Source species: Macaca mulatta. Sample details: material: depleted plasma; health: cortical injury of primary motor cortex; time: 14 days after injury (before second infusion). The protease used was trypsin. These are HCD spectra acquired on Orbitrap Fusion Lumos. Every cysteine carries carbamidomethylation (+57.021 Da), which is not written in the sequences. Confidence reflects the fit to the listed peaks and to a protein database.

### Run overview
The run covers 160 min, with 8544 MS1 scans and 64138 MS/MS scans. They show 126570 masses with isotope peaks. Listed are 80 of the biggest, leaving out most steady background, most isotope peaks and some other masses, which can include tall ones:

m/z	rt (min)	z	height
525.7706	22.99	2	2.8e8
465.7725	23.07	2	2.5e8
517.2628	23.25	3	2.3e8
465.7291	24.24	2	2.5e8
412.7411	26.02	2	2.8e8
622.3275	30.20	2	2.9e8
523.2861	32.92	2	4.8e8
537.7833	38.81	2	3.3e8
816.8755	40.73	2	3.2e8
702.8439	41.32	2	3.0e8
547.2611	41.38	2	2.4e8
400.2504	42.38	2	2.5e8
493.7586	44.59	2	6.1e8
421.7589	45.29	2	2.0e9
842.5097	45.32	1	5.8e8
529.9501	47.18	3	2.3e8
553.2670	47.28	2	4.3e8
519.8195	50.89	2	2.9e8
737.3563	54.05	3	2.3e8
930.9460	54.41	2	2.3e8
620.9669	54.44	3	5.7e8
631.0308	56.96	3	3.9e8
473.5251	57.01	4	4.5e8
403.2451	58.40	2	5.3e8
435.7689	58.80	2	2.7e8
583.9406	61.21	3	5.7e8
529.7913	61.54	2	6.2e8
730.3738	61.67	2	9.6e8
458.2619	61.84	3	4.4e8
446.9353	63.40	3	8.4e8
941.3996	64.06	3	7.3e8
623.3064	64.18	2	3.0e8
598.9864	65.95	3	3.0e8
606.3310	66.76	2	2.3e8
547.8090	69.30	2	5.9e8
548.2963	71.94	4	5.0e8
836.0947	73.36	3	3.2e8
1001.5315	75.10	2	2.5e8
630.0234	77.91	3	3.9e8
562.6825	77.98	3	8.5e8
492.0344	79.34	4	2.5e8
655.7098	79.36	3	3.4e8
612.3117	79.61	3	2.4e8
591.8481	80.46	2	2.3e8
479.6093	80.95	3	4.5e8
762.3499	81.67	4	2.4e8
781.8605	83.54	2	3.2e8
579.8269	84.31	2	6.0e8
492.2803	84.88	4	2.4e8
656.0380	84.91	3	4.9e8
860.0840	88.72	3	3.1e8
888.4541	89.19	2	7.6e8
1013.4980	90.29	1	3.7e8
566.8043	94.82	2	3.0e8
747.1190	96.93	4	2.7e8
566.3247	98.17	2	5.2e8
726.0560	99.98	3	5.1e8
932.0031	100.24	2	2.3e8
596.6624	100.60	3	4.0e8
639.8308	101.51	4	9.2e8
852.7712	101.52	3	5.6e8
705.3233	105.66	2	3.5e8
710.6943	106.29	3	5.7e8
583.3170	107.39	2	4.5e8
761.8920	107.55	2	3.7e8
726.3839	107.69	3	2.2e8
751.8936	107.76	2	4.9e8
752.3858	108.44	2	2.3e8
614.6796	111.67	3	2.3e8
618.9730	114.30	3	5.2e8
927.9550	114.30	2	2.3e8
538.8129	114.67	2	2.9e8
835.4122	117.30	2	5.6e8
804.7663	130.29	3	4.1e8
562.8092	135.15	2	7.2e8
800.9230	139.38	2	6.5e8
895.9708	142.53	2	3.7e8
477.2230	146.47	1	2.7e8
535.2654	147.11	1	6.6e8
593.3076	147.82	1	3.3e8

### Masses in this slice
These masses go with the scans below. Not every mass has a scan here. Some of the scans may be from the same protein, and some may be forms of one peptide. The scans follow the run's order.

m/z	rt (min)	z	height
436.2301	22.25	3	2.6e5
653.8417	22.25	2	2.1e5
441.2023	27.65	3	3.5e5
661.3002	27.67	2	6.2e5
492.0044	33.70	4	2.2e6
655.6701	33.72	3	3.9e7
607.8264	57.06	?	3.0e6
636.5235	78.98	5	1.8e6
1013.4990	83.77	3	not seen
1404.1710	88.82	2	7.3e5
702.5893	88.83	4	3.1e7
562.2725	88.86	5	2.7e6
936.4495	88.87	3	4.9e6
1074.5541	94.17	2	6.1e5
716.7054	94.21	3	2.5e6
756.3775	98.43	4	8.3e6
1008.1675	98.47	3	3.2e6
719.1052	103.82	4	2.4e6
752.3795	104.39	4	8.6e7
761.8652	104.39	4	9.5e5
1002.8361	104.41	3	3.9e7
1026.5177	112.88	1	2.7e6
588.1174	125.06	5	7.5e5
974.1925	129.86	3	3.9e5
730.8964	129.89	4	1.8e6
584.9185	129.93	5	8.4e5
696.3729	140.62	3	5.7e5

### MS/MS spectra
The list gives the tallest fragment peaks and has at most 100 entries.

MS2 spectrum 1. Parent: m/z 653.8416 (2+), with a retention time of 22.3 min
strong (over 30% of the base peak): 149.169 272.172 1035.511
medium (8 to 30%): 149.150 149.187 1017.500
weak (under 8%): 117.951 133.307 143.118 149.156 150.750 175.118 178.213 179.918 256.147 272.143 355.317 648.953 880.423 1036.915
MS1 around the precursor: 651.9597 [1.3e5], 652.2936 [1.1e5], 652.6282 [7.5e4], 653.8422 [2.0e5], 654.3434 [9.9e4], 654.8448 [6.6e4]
Rank 1: GLQKDYSKDPR
Match confidence: probable
Peak assignments:
175.118 → y1
272.172 → y2
880.423 → y7
1035.511 → b9
1017.500 → b9-H2O
143.118 → a2

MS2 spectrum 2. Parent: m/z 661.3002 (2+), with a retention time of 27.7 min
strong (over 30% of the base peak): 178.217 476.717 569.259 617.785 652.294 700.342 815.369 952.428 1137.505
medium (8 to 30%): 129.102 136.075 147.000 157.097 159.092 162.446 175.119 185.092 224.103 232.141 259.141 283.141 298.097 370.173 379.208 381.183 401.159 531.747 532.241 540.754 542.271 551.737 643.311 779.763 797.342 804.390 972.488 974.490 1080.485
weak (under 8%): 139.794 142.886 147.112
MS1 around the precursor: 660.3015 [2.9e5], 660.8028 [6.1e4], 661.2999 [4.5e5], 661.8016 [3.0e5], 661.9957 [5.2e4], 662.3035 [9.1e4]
Rank 1: SPGQHDGTYFGR
Match confidence: confident
Peak assignments:
175.119 → y1
232.141 → y2
379.208 → y3
542.271 → y4
700.342 → y6
815.369 → y7
952.428 → y8
476.717 → y8^2
1080.485 → y9
540.754 → y9^2
1137.505 → y10
569.259 → y10^2
617.785 → y11^2
185.092 → b2
370.173 → b4
531.747 → y9-H2O^2
532.241 → y9-NH3^2
224.103 → b3-H2O
157.097 → a2
652.294 → precursor-H2O^2
283.141 → internal PGQ
136.075 → imm Y

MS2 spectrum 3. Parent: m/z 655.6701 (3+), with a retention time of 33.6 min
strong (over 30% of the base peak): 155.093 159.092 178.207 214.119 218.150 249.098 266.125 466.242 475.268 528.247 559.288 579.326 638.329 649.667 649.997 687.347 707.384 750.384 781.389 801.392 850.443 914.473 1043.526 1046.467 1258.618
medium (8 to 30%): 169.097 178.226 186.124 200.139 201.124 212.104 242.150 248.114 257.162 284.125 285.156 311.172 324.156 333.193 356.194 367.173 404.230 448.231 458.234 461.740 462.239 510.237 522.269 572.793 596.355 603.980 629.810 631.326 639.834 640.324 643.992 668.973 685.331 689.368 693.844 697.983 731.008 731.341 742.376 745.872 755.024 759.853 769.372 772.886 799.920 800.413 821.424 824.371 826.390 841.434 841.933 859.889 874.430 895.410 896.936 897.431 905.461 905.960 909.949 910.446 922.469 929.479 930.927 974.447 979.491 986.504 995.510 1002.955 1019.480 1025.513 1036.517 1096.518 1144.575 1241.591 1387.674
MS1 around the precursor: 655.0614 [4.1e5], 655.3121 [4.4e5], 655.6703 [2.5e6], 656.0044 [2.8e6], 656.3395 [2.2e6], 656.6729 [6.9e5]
Rank 1: HQTVLQNTGGKNPDAWAK
Match confidence: likely
Peak assignments:
218.150 → y2
404.230 → y3
475.268 → y4
687.347 → y6
801.392 → y7
929.479 → y8
986.504 → y9
1043.526 → y10
522.269 → y10^2
1144.575 → y11
572.793 → y11^2
1258.618 → y12
629.810 → y12^2
693.844 → y13^2
750.384 → y14^2
799.920 → y15^2
850.443 → y16^2
914.473 → y17^2
266.125 → b2
367.173 → b3
466.242 → b4
579.326 → b5
707.384 → b6
821.424 → b7
922.469 → b8
461.740 → b8^2
979.491 → b9
1036.517 → b10
639.834 → b12^2
745.872 → b14^2
781.389 → b15^2
874.430 → b16^2
909.949 → b17^2
200.139 → y2-H2O
201.124 → y2-NH3
1025.513 → y10-H2O
1241.591 → y12-NH3
685.331 → y13-NH3^2
841.434 → y16-H2O^2
841.933 → y16-NH3^2
905.960 → y17-NH3^2
248.114 → b2-H2O
249.098 → b2-NH3
448.231 → b4-H2O
689.368 → b6-H2O
649.667 → precursor-H2O^3
649.997 → precursor-NH3^3
186.124 → internal GK
212.104 → internal NP
242.150 → internal LQ
284.125 → internal PDA
356.194 → internal LQN
159.092 → imm W
462.239 → b8^2+i
910.446 → b17^2+i

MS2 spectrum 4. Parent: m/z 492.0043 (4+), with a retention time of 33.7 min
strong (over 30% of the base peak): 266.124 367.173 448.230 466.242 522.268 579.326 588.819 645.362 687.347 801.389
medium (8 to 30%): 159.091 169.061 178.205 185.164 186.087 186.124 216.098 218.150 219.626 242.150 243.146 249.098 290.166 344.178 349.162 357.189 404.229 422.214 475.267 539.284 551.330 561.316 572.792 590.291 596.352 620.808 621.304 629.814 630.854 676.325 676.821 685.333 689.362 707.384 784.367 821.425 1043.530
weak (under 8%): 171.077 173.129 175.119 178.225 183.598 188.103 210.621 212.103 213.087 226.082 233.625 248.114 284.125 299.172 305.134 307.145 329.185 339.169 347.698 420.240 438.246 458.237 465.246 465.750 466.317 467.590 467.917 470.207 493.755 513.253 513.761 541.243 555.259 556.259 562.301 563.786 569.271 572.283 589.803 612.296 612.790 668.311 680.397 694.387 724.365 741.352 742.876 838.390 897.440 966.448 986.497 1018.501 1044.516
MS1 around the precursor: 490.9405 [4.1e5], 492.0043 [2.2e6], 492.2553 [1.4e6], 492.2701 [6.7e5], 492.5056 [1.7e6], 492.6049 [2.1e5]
Rank 1: HQTVLQNTGGKNPDAWAK
Match confidence: likely
Peak assignments:
218.150 → y2
404.229 → y3
475.267 → y4
590.291 → y5
687.347 → y6
344.178 → y6^2
801.389 → y7
465.246 → y8^2
493.755 → y9^2
1043.530 → y10
522.268 → y10^2
572.792 → y11^2
629.814 → y12^2
266.124 → b2
367.173 → b3
466.242 → b4
233.625 → b4^2
579.326 → b5
290.166 → b5^2
707.384 → b6
821.425 → b7
458.237 → y4-NH3
572.283 → y5-H2O
784.367 → y7-NH3
563.786 → y11-H2O^2
620.808 → y12-H2O^2
621.304 → y12-NH3^2
685.333 → y13-NH3^2
248.114 → b2-H2O
249.098 → b2-NH3
349.162 → b3-H2O
448.230 → b4-H2O
561.316 → b5-H2O
562.301 → b5-NH3
1018.501 → b10-H2O
438.246 → a4
551.330 → a5
186.124 → internal GK
188.103 → internal NT-CO
212.103 → internal NP
213.087 → internal PD
216.098 → internal NT
242.150 → internal LQ
243.146 → internal KN
284.125 → internal PDA
357.189 → internal GGKN
470.207 → internal PDAW
541.243 → internal PDAWA
159.091 → imm W

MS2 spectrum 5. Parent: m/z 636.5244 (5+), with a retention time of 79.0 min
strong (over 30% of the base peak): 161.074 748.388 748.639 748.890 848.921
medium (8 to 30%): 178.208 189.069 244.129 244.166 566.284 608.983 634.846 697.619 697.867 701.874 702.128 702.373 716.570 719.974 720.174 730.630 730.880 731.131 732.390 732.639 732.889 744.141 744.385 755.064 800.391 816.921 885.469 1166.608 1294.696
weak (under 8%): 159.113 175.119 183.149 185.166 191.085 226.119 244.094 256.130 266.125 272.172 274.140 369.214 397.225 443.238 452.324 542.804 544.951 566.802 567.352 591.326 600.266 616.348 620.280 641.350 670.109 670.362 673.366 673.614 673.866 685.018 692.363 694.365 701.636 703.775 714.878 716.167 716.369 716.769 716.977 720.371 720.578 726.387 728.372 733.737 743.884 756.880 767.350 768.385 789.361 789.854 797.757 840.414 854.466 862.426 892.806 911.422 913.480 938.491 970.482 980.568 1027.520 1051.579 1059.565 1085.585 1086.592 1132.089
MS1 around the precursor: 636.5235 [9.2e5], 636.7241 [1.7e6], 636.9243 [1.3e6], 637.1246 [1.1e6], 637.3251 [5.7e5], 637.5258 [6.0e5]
Rank 1: GMADQDGLKPIIDKPSEDSPPLEM(+15.99)LGPRR
Match confidence: confident
Peak assignments:
175.119 → y1
542.804 → y9^2
591.326 → y10^2
634.846 → y11^2
692.363 → y12^2
756.880 → y13^2
800.391 → y14^2
848.921 → y15^2
566.284 → y15^3
608.983 → y16^3
970.482 → y17^2
685.018 → y18^3
1132.089 → y20^2
755.064 → y20^3
797.757 → y21^3
854.466 → y23^3
892.806 → y24^3
189.069 → b2
816.921 → y15-CH4SO^2
840.414 → y15-NH3^2
161.074 → a2
452.324 → internal LKPI
567.352 → internal PIIDK

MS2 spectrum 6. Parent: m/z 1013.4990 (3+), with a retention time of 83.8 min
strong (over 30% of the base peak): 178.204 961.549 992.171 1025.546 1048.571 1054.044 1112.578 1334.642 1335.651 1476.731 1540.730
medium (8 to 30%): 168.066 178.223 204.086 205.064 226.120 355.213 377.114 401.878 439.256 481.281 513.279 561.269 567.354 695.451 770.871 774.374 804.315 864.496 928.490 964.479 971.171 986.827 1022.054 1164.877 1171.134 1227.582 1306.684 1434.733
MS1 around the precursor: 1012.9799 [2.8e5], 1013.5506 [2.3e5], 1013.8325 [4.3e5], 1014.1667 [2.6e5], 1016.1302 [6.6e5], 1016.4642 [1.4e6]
Rank 1: GM(+15.99)ADQDGLKPIIDKPSEDSPPLEM(+15.99)LGPR
Match confidence: probable
Peak assignments:
928.490 → y8
1025.546 → y9
513.279 → y9^2
1112.578 → y10
1540.730 → y14
770.871 → y14^2
1054.044 → y19^2
205.064 → b2
804.315 → b8
864.496 → y8-CH4SO
961.549 → y9-CH4SO
1476.731 → y14-CH4SO
992.171 → precursor-CH4SO^3
439.256 → internal PIID
567.354 → internal PIIDK

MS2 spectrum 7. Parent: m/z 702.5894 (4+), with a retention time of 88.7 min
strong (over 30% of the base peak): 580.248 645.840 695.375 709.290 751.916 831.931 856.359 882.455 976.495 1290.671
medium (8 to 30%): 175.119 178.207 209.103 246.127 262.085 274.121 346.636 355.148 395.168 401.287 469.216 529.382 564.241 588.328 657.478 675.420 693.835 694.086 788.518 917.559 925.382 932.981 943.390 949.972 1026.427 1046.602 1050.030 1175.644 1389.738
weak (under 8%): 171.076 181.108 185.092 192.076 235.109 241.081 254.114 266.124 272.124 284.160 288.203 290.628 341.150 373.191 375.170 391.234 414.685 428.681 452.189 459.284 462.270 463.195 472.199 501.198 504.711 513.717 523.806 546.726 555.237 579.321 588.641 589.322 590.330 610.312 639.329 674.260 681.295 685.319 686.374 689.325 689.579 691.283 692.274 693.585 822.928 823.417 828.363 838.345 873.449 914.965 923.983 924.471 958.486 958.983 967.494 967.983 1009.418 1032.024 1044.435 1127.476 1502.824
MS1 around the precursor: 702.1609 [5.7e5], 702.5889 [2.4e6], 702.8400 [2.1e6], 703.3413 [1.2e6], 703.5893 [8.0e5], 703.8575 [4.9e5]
Rank 1: AHGEGQEFSTTCLVDEEEMKKLLR
Match confidence: confident
Peak assignments:
175.119 → y1
288.203 → y2
401.287 → y3
529.382 → y4
657.478 → y5
788.518 → y6
917.559 → y7
459.284 → y7^2
1046.602 → y8
523.806 → y8^2
1175.644 → y9
588.328 → y9^2
1290.671 → y10
645.840 → y10^2
1389.738 → y11
695.375 → y11^2
1502.824 → y12
751.916 → y12^2
831.931 → y13^2
882.455 → y14^2
588.641 → y14^3
932.981 → y15^2
976.495 → y16^2
1050.030 → y17^2
209.103 → b2
266.124 → b3
395.168 → b4
452.189 → b5
580.248 → b6
290.628 → b6^2
709.290 → b7
355.148 → b7^2
856.359 → b8
428.681 → b8^2
943.390 → b9
472.199 → b9^2
1044.435 → b10
579.321 → y9-H2O^2
686.374 → y11-H2O^2
822.928 → y13-H2O^2
823.417 → y13-NH3^2
873.449 → y14-H2O^2
923.983 → y15-H2O^2
924.471 → y15-NH3^2
967.494 → y16-H2O^2
967.983 → y16-NH3^2
691.283 → b7-H2O
346.636 → b7-NH3^2
838.345 → b8-H2O
925.382 → b9-H2O
463.195 → b9-H2O^2
1026.427 → b10-H2O
513.717 → b10-H2O^2
1127.476 → b11-H2O
564.241 → b11-H2O^2
181.108 → a2
681.295 → a7
828.363 → a8
235.109 → internal FS
246.127 → internal CL-CO
262.085 → internal TC
274.121 → internal CL
373.191 → internal CLV
375.170 → internal TCL

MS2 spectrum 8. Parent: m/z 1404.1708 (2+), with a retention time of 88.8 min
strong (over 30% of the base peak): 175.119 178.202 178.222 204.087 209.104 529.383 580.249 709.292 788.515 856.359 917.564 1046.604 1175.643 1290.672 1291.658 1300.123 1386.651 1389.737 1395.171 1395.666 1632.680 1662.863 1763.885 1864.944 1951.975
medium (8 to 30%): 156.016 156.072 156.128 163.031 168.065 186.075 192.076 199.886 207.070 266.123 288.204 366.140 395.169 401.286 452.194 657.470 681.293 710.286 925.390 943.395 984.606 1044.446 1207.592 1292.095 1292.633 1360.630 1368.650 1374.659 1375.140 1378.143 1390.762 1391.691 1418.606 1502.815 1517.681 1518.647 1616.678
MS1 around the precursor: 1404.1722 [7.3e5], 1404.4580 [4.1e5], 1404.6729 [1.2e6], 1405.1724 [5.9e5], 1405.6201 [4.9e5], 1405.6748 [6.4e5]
Same neutral mass as scan 7, at another charge and at about the same time. Recurring here: scan 7's y5, y6, y7, y8, y9, y10, y11 and y12.
Rank 1: AHGEGQEFSTTCLVDEEEMKKLLR
Match confidence: confident
Peak assignments:
175.119 → y1
288.204 → y2
401.286 → y3
529.383 → y4
657.470 → y5
788.515 → y6
917.564 → y7
1046.604 → y8
1175.643 → y9
1290.672 → y10
1389.737 → y11
1502.815 → y12
1662.863 → y13
1763.885 → y14
1864.944 → y15
1951.975 → y16
1300.123 → y22^2
1368.650 → y23^2
209.104 → b2
266.123 → b3
395.169 → b4
452.194 → b5
580.249 → b6
709.292 → b7
856.359 → b8
943.395 → b9
1044.446 → b10
1418.606 → b13
1517.681 → b14
1632.680 → b15
925.390 → b9-H2O
681.293 → a7
1395.171 → precursor-H2O^2
1395.666 → precursor-NH3^2

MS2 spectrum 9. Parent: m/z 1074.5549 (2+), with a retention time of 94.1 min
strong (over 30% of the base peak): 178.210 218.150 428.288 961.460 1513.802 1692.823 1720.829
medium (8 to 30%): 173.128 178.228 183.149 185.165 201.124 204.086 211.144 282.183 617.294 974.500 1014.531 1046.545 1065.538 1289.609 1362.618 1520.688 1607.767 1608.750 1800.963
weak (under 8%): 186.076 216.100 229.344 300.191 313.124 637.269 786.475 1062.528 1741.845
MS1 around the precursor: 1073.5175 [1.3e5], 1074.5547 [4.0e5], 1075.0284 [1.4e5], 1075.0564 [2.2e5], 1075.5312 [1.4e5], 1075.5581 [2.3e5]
Rank 1: TVFGTEPDMIRDGSTIPIAK
Match confidence: probable
Peak assignments:
218.150 → y2
428.288 → y4
786.475 → y8
1513.802 → y14
974.500 → y18^2
201.124 → b2
1720.829 → b16
617.294 → b6-H2O
173.128 → a2
1692.823 → a16
183.149 → internal IP-CO
211.144 → internal IP
282.183 → internal PIA

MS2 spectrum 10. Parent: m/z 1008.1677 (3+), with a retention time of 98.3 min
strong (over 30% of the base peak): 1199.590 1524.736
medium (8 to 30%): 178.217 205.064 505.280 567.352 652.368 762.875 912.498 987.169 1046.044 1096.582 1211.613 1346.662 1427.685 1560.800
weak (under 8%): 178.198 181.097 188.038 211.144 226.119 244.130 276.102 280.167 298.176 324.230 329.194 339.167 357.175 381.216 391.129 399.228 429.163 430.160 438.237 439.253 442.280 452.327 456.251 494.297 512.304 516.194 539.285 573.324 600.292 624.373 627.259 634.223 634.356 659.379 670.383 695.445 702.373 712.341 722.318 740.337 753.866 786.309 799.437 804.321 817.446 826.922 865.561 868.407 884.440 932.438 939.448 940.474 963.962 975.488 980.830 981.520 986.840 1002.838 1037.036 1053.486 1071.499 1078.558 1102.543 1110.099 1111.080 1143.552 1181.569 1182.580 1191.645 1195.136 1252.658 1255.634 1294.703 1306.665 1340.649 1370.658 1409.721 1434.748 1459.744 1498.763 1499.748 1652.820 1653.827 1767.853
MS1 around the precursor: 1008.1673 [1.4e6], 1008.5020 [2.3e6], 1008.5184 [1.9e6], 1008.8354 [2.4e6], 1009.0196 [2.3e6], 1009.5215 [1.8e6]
Relative to scan 6, this peptide measures about 15.99 Da lighter. The peaks in common include that scan's b2 and b8. Shifted by that mass, divided by the ion's charge: scan 6's y8 to 912.498, y9^2 to 505.280, y10 to 1096.582, y14 to 1524.736, y14^2 to 762.875.
Rank 1: GM(+15.99)ADQDGLKPIIDKPSEDSPPLEMLGPR
Match confidence: confident
Peak assignments:
329.194 → y3
442.280 → y4
573.324 → y5
912.498 → y8
505.280 → y9^2
1096.582 → y10
1211.613 → y11
1340.649 → y12
1427.685 → y13
1524.736 → y14
762.875 → y14^2
1652.820 → y15
826.922 → y15^2
1767.853 → y16
884.440 → y16^2
1046.044 → y19^2
1110.099 → y20^2
1195.136 → y22^2
1252.658 → y23^2
1409.721 → y26^2
205.064 → b2
276.102 → b3
391.129 → b4
634.223 → b6
804.321 → b8
1255.634 → b12
1370.658 → b13
1498.763 → b14
963.962 → b18^2
753.866 → y14-H2O^2
1037.036 → y19-H2O^2
786.309 → b8-H2O
1078.558 → b11-CH4SO
1191.645 → b12-CH4SO
1306.665 → b13-CH4SO
986.840 → precursor-CH4SO^3
324.230 → internal PII
429.163 → internal PSED
430.160 → internal ADQD
439.253 → internal PIID
452.327 → internal LKPI
516.194 → internal PSEDS
567.352 → internal PIIDK
987.169 → precursor-CH4SO^3+i
1653.827 → y15+i

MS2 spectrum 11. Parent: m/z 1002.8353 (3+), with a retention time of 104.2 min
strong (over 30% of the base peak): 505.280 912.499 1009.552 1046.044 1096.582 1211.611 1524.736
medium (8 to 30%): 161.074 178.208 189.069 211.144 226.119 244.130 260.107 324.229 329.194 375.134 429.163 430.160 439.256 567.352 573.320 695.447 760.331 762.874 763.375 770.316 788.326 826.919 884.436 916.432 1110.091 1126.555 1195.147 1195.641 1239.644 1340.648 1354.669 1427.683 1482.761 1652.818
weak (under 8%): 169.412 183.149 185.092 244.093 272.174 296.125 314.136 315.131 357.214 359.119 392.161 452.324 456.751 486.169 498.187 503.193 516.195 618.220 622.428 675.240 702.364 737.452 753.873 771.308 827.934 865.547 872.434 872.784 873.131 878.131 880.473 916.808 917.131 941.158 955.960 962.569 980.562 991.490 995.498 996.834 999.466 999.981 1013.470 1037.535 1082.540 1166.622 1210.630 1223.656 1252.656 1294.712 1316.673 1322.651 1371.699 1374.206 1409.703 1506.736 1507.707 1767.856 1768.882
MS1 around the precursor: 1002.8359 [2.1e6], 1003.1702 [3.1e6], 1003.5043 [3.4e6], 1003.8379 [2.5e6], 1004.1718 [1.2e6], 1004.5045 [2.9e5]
Against scan 10, the neutral mass is about 16.00 Da lighter. Recurring here: that scan's y15^2, y16, y16^2, y19^2, y20^2, y22^2, y23^2 and y26^2. Moved by the same mass: that scan's b2 to 189.069, b3 to 260.107, b4 to 375.134, b6 to 618.220, b8 to 788.326.
Rank 1: GMADQDGLKPIIDKPSEDSPPLEMLGPR
Match confidence: confident
Peak assignments:
272.174 → y2
329.194 → y3
573.320 → y5
702.364 → y6
912.499 → y8
456.751 → y8^2
1009.552 → y9
505.280 → y9^2
1096.582 → y10
1211.611 → y11
1340.648 → y12
1427.683 → y13
1524.736 → y14
762.874 → y14^2
1652.818 → y15
826.919 → y15^2
1767.856 → y16
884.436 → y16^2
1046.044 → y19^2
1110.091 → y20^2
1166.622 → y21^2
1195.147 → y22^2
1252.656 → y23^2
1316.673 → y24^2
1374.206 → y25^2
1409.703 → y26^2
189.069 → b2
260.107 → b3
375.134 → b4
503.193 → b5
618.220 → b6
675.240 → b7
788.326 → b8
916.432 → b9
1013.470 → b10
1126.555 → b11
1239.644 → b12
1354.669 → b13
1482.761 → b14
955.960 → b18^2
999.466 → b19^2
1322.651 → y12-H2O
1506.736 → y14-H2O
1507.707 → y14-NH3
753.873 → y14-H2O^2
1037.535 → y19-NH3^2
486.169 → b5-NH3
770.316 → b8-H2O
771.308 → b8-NH3
161.074 → a2
760.331 → a8
996.834 → precursor-H2O^3
183.149 → internal PI-CO
185.092 → internal PS
211.144 → internal PI
244.093 → internal DQ
244.130 → internal DK
296.125 → internal PSE-H2O
314.136 → internal PSE
315.131 → internal ADQ
324.229 → internal PII
357.214 → internal IDK
359.119 → internal DQD
429.163 → internal PSED
430.160 → internal ADQD
439.256 → internal PIID
452.324 → internal LKPI
516.195 → internal PSEDS
567.352 → internal PIIDK
763.375 → y14^2+i
1195.641 → y22^2+i

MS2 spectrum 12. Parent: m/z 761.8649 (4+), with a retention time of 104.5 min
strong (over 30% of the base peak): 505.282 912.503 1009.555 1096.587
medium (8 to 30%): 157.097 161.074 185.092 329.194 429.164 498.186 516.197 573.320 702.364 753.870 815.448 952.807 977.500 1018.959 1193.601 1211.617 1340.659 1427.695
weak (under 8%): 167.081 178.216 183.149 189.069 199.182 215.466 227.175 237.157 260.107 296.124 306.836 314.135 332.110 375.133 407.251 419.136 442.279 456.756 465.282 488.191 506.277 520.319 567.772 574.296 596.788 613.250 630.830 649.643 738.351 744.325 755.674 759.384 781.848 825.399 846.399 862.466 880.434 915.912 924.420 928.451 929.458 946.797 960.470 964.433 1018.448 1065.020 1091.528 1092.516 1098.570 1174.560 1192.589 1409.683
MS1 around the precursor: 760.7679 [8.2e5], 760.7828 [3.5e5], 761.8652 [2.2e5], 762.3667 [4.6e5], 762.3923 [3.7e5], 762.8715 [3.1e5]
Against scan 11, this peptide measures about 37.95 Da heavier. Shared peaks include that scan's y8, y8^2, y9, y9^2, y10, y11, y12 and y13. Moved by the same mass, divided by the ion's charge: scan 11's b19^2 to 1018.448, y19^2 to 1065.020.
Rank 1: GMADQDGLKPIIDKPSEDSPPLEMLGPR plus a calcium ion in place of two protons (+37.947 Da), site not determined
Match confidence: probable
Peak assignments:
329.194 → y3
442.279 → y4
573.320 → y5
702.364 → y6
815.448 → y7
912.503 → y8
456.756 → y8^2
1009.555 → y9
505.282 → y9^2
1096.587 → y10
1211.617 → y11
1340.659 → y12
1427.695 → y13
1065.020 → y19^2
952.807 → y26^3
189.069 → b2
260.107 → b3
375.133 → b4
1018.448 → b19^2
1193.601 → y11-H2O
1409.683 → y13-H2O
753.870 → y14-H2O^2
161.074 → a2
157.097 → internal PS-CO
167.081 → internal PS-H2O
185.092 → internal PS
199.182 → internal II-CO
227.175 → internal II
296.124 → internal PSE-H2O
314.135 → internal PSE
332.110 → internal SED
429.164 → internal PSED
516.197 → internal PSEDS
613.250 → internal PSEDSP

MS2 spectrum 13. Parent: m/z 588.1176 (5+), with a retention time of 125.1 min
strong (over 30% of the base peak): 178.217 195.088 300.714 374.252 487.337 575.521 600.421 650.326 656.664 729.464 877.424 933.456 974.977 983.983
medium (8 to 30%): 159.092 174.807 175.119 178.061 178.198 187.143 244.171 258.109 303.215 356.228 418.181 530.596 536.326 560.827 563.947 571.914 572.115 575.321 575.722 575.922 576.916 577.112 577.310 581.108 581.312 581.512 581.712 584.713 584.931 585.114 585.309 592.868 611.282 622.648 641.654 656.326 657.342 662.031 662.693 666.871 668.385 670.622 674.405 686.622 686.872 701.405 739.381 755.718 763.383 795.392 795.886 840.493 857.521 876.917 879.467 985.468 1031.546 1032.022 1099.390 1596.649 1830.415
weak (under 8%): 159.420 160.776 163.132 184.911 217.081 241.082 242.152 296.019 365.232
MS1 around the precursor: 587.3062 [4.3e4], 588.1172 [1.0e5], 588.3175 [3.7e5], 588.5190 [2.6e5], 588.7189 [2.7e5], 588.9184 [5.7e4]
Rank 1: GHM(+15.99)LENHVERLWAYLTIQELLAKR
Match confidence: confident
Peak assignments:
175.119 → y1
303.215 → y2
374.252 → y3
487.337 → y4
244.171 → y4^2
600.421 → y5
300.714 → y5^2
729.464 → y6
365.232 → y6^2
857.521 → y7
536.326 → y9^2
592.868 → y10^2
674.405 → y11^2
668.385 → y16^3
701.405 → y17^3
195.088 → b2
418.181 → b7^2
795.392 → b13^2
530.596 → b13^3
876.917 → b14^2
933.456 → b15^2
622.648 → b15^3
983.983 → b16^2
656.326 → b16^3
356.228 → y6-H2O^2
840.493 → y7-NH3
974.977 → b16-H2O^2
1032.022 → b17-NH3^2
575.321 → precursor-CH4SO^5
584.713 → precursor-NH3^5
242.152 → internal IQ
258.109 → internal QE
159.092 → imm W
575.521 → precursor-CH4SO^5+i
575.722 → precursor-CH4SO^5+2i
575.922 → precursor-CH4SO^5+3i
656.664 → b16^3+i
877.424 → b14^2+i

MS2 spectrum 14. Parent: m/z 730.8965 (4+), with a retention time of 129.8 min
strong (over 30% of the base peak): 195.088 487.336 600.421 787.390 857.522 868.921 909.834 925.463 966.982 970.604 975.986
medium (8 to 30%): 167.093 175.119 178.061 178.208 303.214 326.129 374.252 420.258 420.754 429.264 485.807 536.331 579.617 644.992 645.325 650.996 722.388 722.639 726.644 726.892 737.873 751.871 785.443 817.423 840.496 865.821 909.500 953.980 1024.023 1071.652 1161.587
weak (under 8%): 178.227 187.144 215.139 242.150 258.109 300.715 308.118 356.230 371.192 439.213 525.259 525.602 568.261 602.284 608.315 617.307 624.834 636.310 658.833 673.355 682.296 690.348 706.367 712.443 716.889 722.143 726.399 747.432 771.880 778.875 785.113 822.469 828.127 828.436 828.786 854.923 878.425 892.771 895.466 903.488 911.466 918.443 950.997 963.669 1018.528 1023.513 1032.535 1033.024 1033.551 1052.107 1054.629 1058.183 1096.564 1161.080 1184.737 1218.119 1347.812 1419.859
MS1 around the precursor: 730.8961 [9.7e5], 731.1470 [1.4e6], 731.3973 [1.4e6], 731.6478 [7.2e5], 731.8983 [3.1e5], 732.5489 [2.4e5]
Against scan 13, this peptide measures about 15.99 Da lighter. Shared peaks include that scan's y1, y2, y3, y4, y5, y5^2, y7 and y9^2. Moved by the same mass, divided by the ion's charge: that scan's b13^2 to 787.390, b13^3 to 525.259, b14^2 to 868.921, b15^2 to 925.463, b15^3 to 617.307.
Rank 1: GHMLENHVERLWAYLTIQELLAKR
Match confidence: confident
Peak assignments:
175.119 → y1
303.214 → y2
374.252 → y3
487.336 → y4
600.421 → y5
300.715 → y5^2
857.522 → y7
429.264 → y7^2
970.604 → y8
485.807 → y8^2
1071.652 → y9
536.331 → y9^2
1184.737 → y10
1347.812 → y11
785.113 → y19^3
828.127 → y20^3
865.821 → y21^3
909.500 → y22^3
195.088 → b2
326.129 → b3
439.213 → b4
568.261 → b5
682.296 → b6
602.284 → b10^2
658.833 → b11^2
751.871 → b12^2
787.390 → b13^2
525.259 → b13^3
868.921 → b14^2
579.617 → b14^3
925.463 → b15^2
617.307 → b15^3
975.986 → b16^2
650.996 → b16^3
1032.535 → b17^2
1096.564 → b18^2
1161.080 → b19^2
712.443 → y6-NH3
356.230 → y6-H2O^2
840.496 → y7-NH3
420.258 → y7-H2O^2
420.754 → y7-NH3^2
1054.629 → y9-NH3
308.118 → b3-H2O
778.875 → b13-NH3^2
966.982 → b16-H2O^2
1024.023 → b17-NH3^2
167.093 → a2
726.399 → precursor-H2O^4
726.644 → precursor-NH3^4
187.144 → internal LT-CO
215.139 → internal LT
242.150 → internal IQ
258.109 → internal QE
371.192 → internal IQE
726.892 → precursor-NH3^4+i
785.443 → y19^3+i
909.834 → y22^3+i
1161.587 → b19^2+i

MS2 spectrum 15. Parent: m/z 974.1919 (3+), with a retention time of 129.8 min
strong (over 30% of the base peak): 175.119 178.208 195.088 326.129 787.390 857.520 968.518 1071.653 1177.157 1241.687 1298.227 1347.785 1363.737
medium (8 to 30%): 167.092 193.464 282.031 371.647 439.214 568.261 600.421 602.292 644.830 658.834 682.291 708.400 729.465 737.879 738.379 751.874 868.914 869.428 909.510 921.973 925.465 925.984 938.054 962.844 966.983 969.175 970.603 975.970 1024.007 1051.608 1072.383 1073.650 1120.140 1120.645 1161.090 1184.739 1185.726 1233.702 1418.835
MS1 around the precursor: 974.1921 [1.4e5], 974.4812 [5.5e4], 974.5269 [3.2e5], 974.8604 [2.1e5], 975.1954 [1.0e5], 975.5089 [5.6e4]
The same neutral mass as scan 14, in a different charge state and at about the same time. Shared peaks include that scan's b19^2, y1, y5, y7, y8, y9, y10 and y11.
Rank 1: GHMLENHVERLWAYLTIQELLAKR
Match confidence: confident
Peak assignments:
175.119 → y1
600.421 → y5
729.465 → y6
857.520 → y7
970.603 → y8
1071.653 → y9
1184.739 → y10
1347.785 → y11
1418.835 → y12
1051.608 → y17^2
1120.140 → y18^2
1177.157 → y19^2
1241.687 → y20^2
1298.227 → y21^2
1363.737 → y22^2
195.088 → b2
326.129 → b3
439.214 → b4
568.261 → b5
682.291 → b6
602.292 → b10^2
658.834 → b11^2
751.874 → b12^2
787.390 → b13^2
868.914 → b14^2
925.465 → b15^2
975.970 → b16^2
1161.090 → b19^2
966.983 → b16-H2O^2
1024.007 → b17-NH3^2
167.092 → a2
968.518 → precursor-NH3^3
1120.645 → y18^2+i

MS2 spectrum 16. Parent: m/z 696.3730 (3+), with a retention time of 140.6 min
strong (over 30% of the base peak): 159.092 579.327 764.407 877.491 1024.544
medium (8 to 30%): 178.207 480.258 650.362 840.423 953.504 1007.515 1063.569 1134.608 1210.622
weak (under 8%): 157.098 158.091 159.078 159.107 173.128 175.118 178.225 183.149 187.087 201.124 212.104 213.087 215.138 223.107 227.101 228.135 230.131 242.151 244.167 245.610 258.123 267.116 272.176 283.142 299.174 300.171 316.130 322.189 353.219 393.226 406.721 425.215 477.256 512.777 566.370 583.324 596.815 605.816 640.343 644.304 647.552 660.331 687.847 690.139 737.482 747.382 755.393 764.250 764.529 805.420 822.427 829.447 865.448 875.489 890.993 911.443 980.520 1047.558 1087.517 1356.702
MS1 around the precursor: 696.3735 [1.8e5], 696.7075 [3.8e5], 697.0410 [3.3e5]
Rank 1: GATDNKGPVLAWINAVSAFR
Match confidence: confident
Peak assignments:
175.118 → y1
322.189 → y2
393.226 → y3
480.258 → y4
579.327 → y5
650.362 → y6
764.407 → y7
877.491 → y8
1063.569 → y9
1134.608 → y10
644.304 → b7
840.423 → b9
953.504 → b10
477.256 → b10^2
1024.544 → b11
512.777 → b11^2
1210.622 → b12
605.816 → b12^2
158.091 → y1-NH3
747.382 → y7-NH3
212.104 → b3-H2O
1007.515 → b11-NH3
596.815 → b12-H2O^2
159.078 → internal SA
228.135 → internal IN
230.131 → internal AW-CO
258.123 → internal AW
272.176 → internal WI-CO
299.174 → internal INA
300.171 → internal WI
159.092 → imm W

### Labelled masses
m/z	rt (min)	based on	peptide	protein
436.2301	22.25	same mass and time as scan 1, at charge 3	GLQKDYSKDPR	ITIH1
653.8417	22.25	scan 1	GLQKDYSKDPR	ITIH1
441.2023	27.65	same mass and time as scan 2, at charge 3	SPGQHDGTYFGR	ITIH1
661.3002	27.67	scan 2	SPGQHDGTYFGR	ITIH1
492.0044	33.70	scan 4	HQTVLQNTGGKNPDAWAK (uncertain)	-
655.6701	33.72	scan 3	HQTVLQNTGGKNPDAWAK (uncertain)	-
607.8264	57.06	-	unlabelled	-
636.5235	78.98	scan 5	GMADQDGLKPIIDKPSEDSPPLEM(+15.99)LGPRR	ITIH1
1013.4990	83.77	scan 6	GM(+15.99)ADQDGLKPIIDKPSEDSPPLEM(+15.99)LGPR	ITIH1
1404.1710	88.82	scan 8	AHGEGQEFSTTCLVDEEEMKKLLR	ITIH1
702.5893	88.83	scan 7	AHGEGQEFSTTCLVDEEEMKKLLR	ITIH1
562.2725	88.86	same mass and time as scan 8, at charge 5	AHGEGQEFSTTCLVDEEEMKKLLR	ITIH1
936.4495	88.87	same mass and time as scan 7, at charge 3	AHGEGQEFSTTCLVDEEEMKKLLR	ITIH1
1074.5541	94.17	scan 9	TVFGTEPDMIRDGSTIPIAK	CNDP1
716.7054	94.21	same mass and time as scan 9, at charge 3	TVFGTEPDMIRDGSTIPIAK	CNDP1
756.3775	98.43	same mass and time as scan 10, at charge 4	GM(+15.99)ADQDGLKPIIDKPSEDSPPLEMLGPR	ITIH1
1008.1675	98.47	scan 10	GM(+15.99)ADQDGLKPIIDKPSEDSPPLEMLGPR	ITIH1
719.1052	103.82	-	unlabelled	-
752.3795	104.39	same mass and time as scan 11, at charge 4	GMADQDGLKPIIDKPSEDSPPLEMLGPR	ITIH1
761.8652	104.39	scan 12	GMADQDGLKPIIDKPSEDSPPLEMLGPR, carrying a calcium ion in place of two protons (+37.947 Da) at an undetermined site	ITIH1
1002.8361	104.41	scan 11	GMADQDGLKPIIDKPSEDSPPLEMLGPR	ITIH1
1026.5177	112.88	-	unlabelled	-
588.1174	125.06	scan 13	GHM(+15.99)LENHVERLWAYLTIQELLAKR	ITIH1
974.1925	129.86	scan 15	GHMLENHVERLWAYLTIQELLAKR	ITIH1
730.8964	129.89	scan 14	GHMLENHVERLWAYLTIQELLAKR	ITIH1
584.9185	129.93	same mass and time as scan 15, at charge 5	GHMLENHVERLWAYLTIQELLAKR	ITIH1
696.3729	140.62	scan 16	GATDNKGPVLAWINAVSAFR	CNDP1

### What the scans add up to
- Scans 1, 2, 5, 6, 7, 8, 10, 11, 12, 13, 14 and 15: 6 peptides of Inter-alpha-trypsin inhibitor heavy chain H1 (ITIH1, F7GAT9). These scans cover residues 529-552, 555-578, 613-641, 721-732 and 870-880 of its 911 residues.
- Scans 9 and 16: 2 peptides of Carnosine dipeptidase 1 (CNDP1, A0A1D5RC16). These scans cover residues 167-186 and 441-460 of its 512 residues.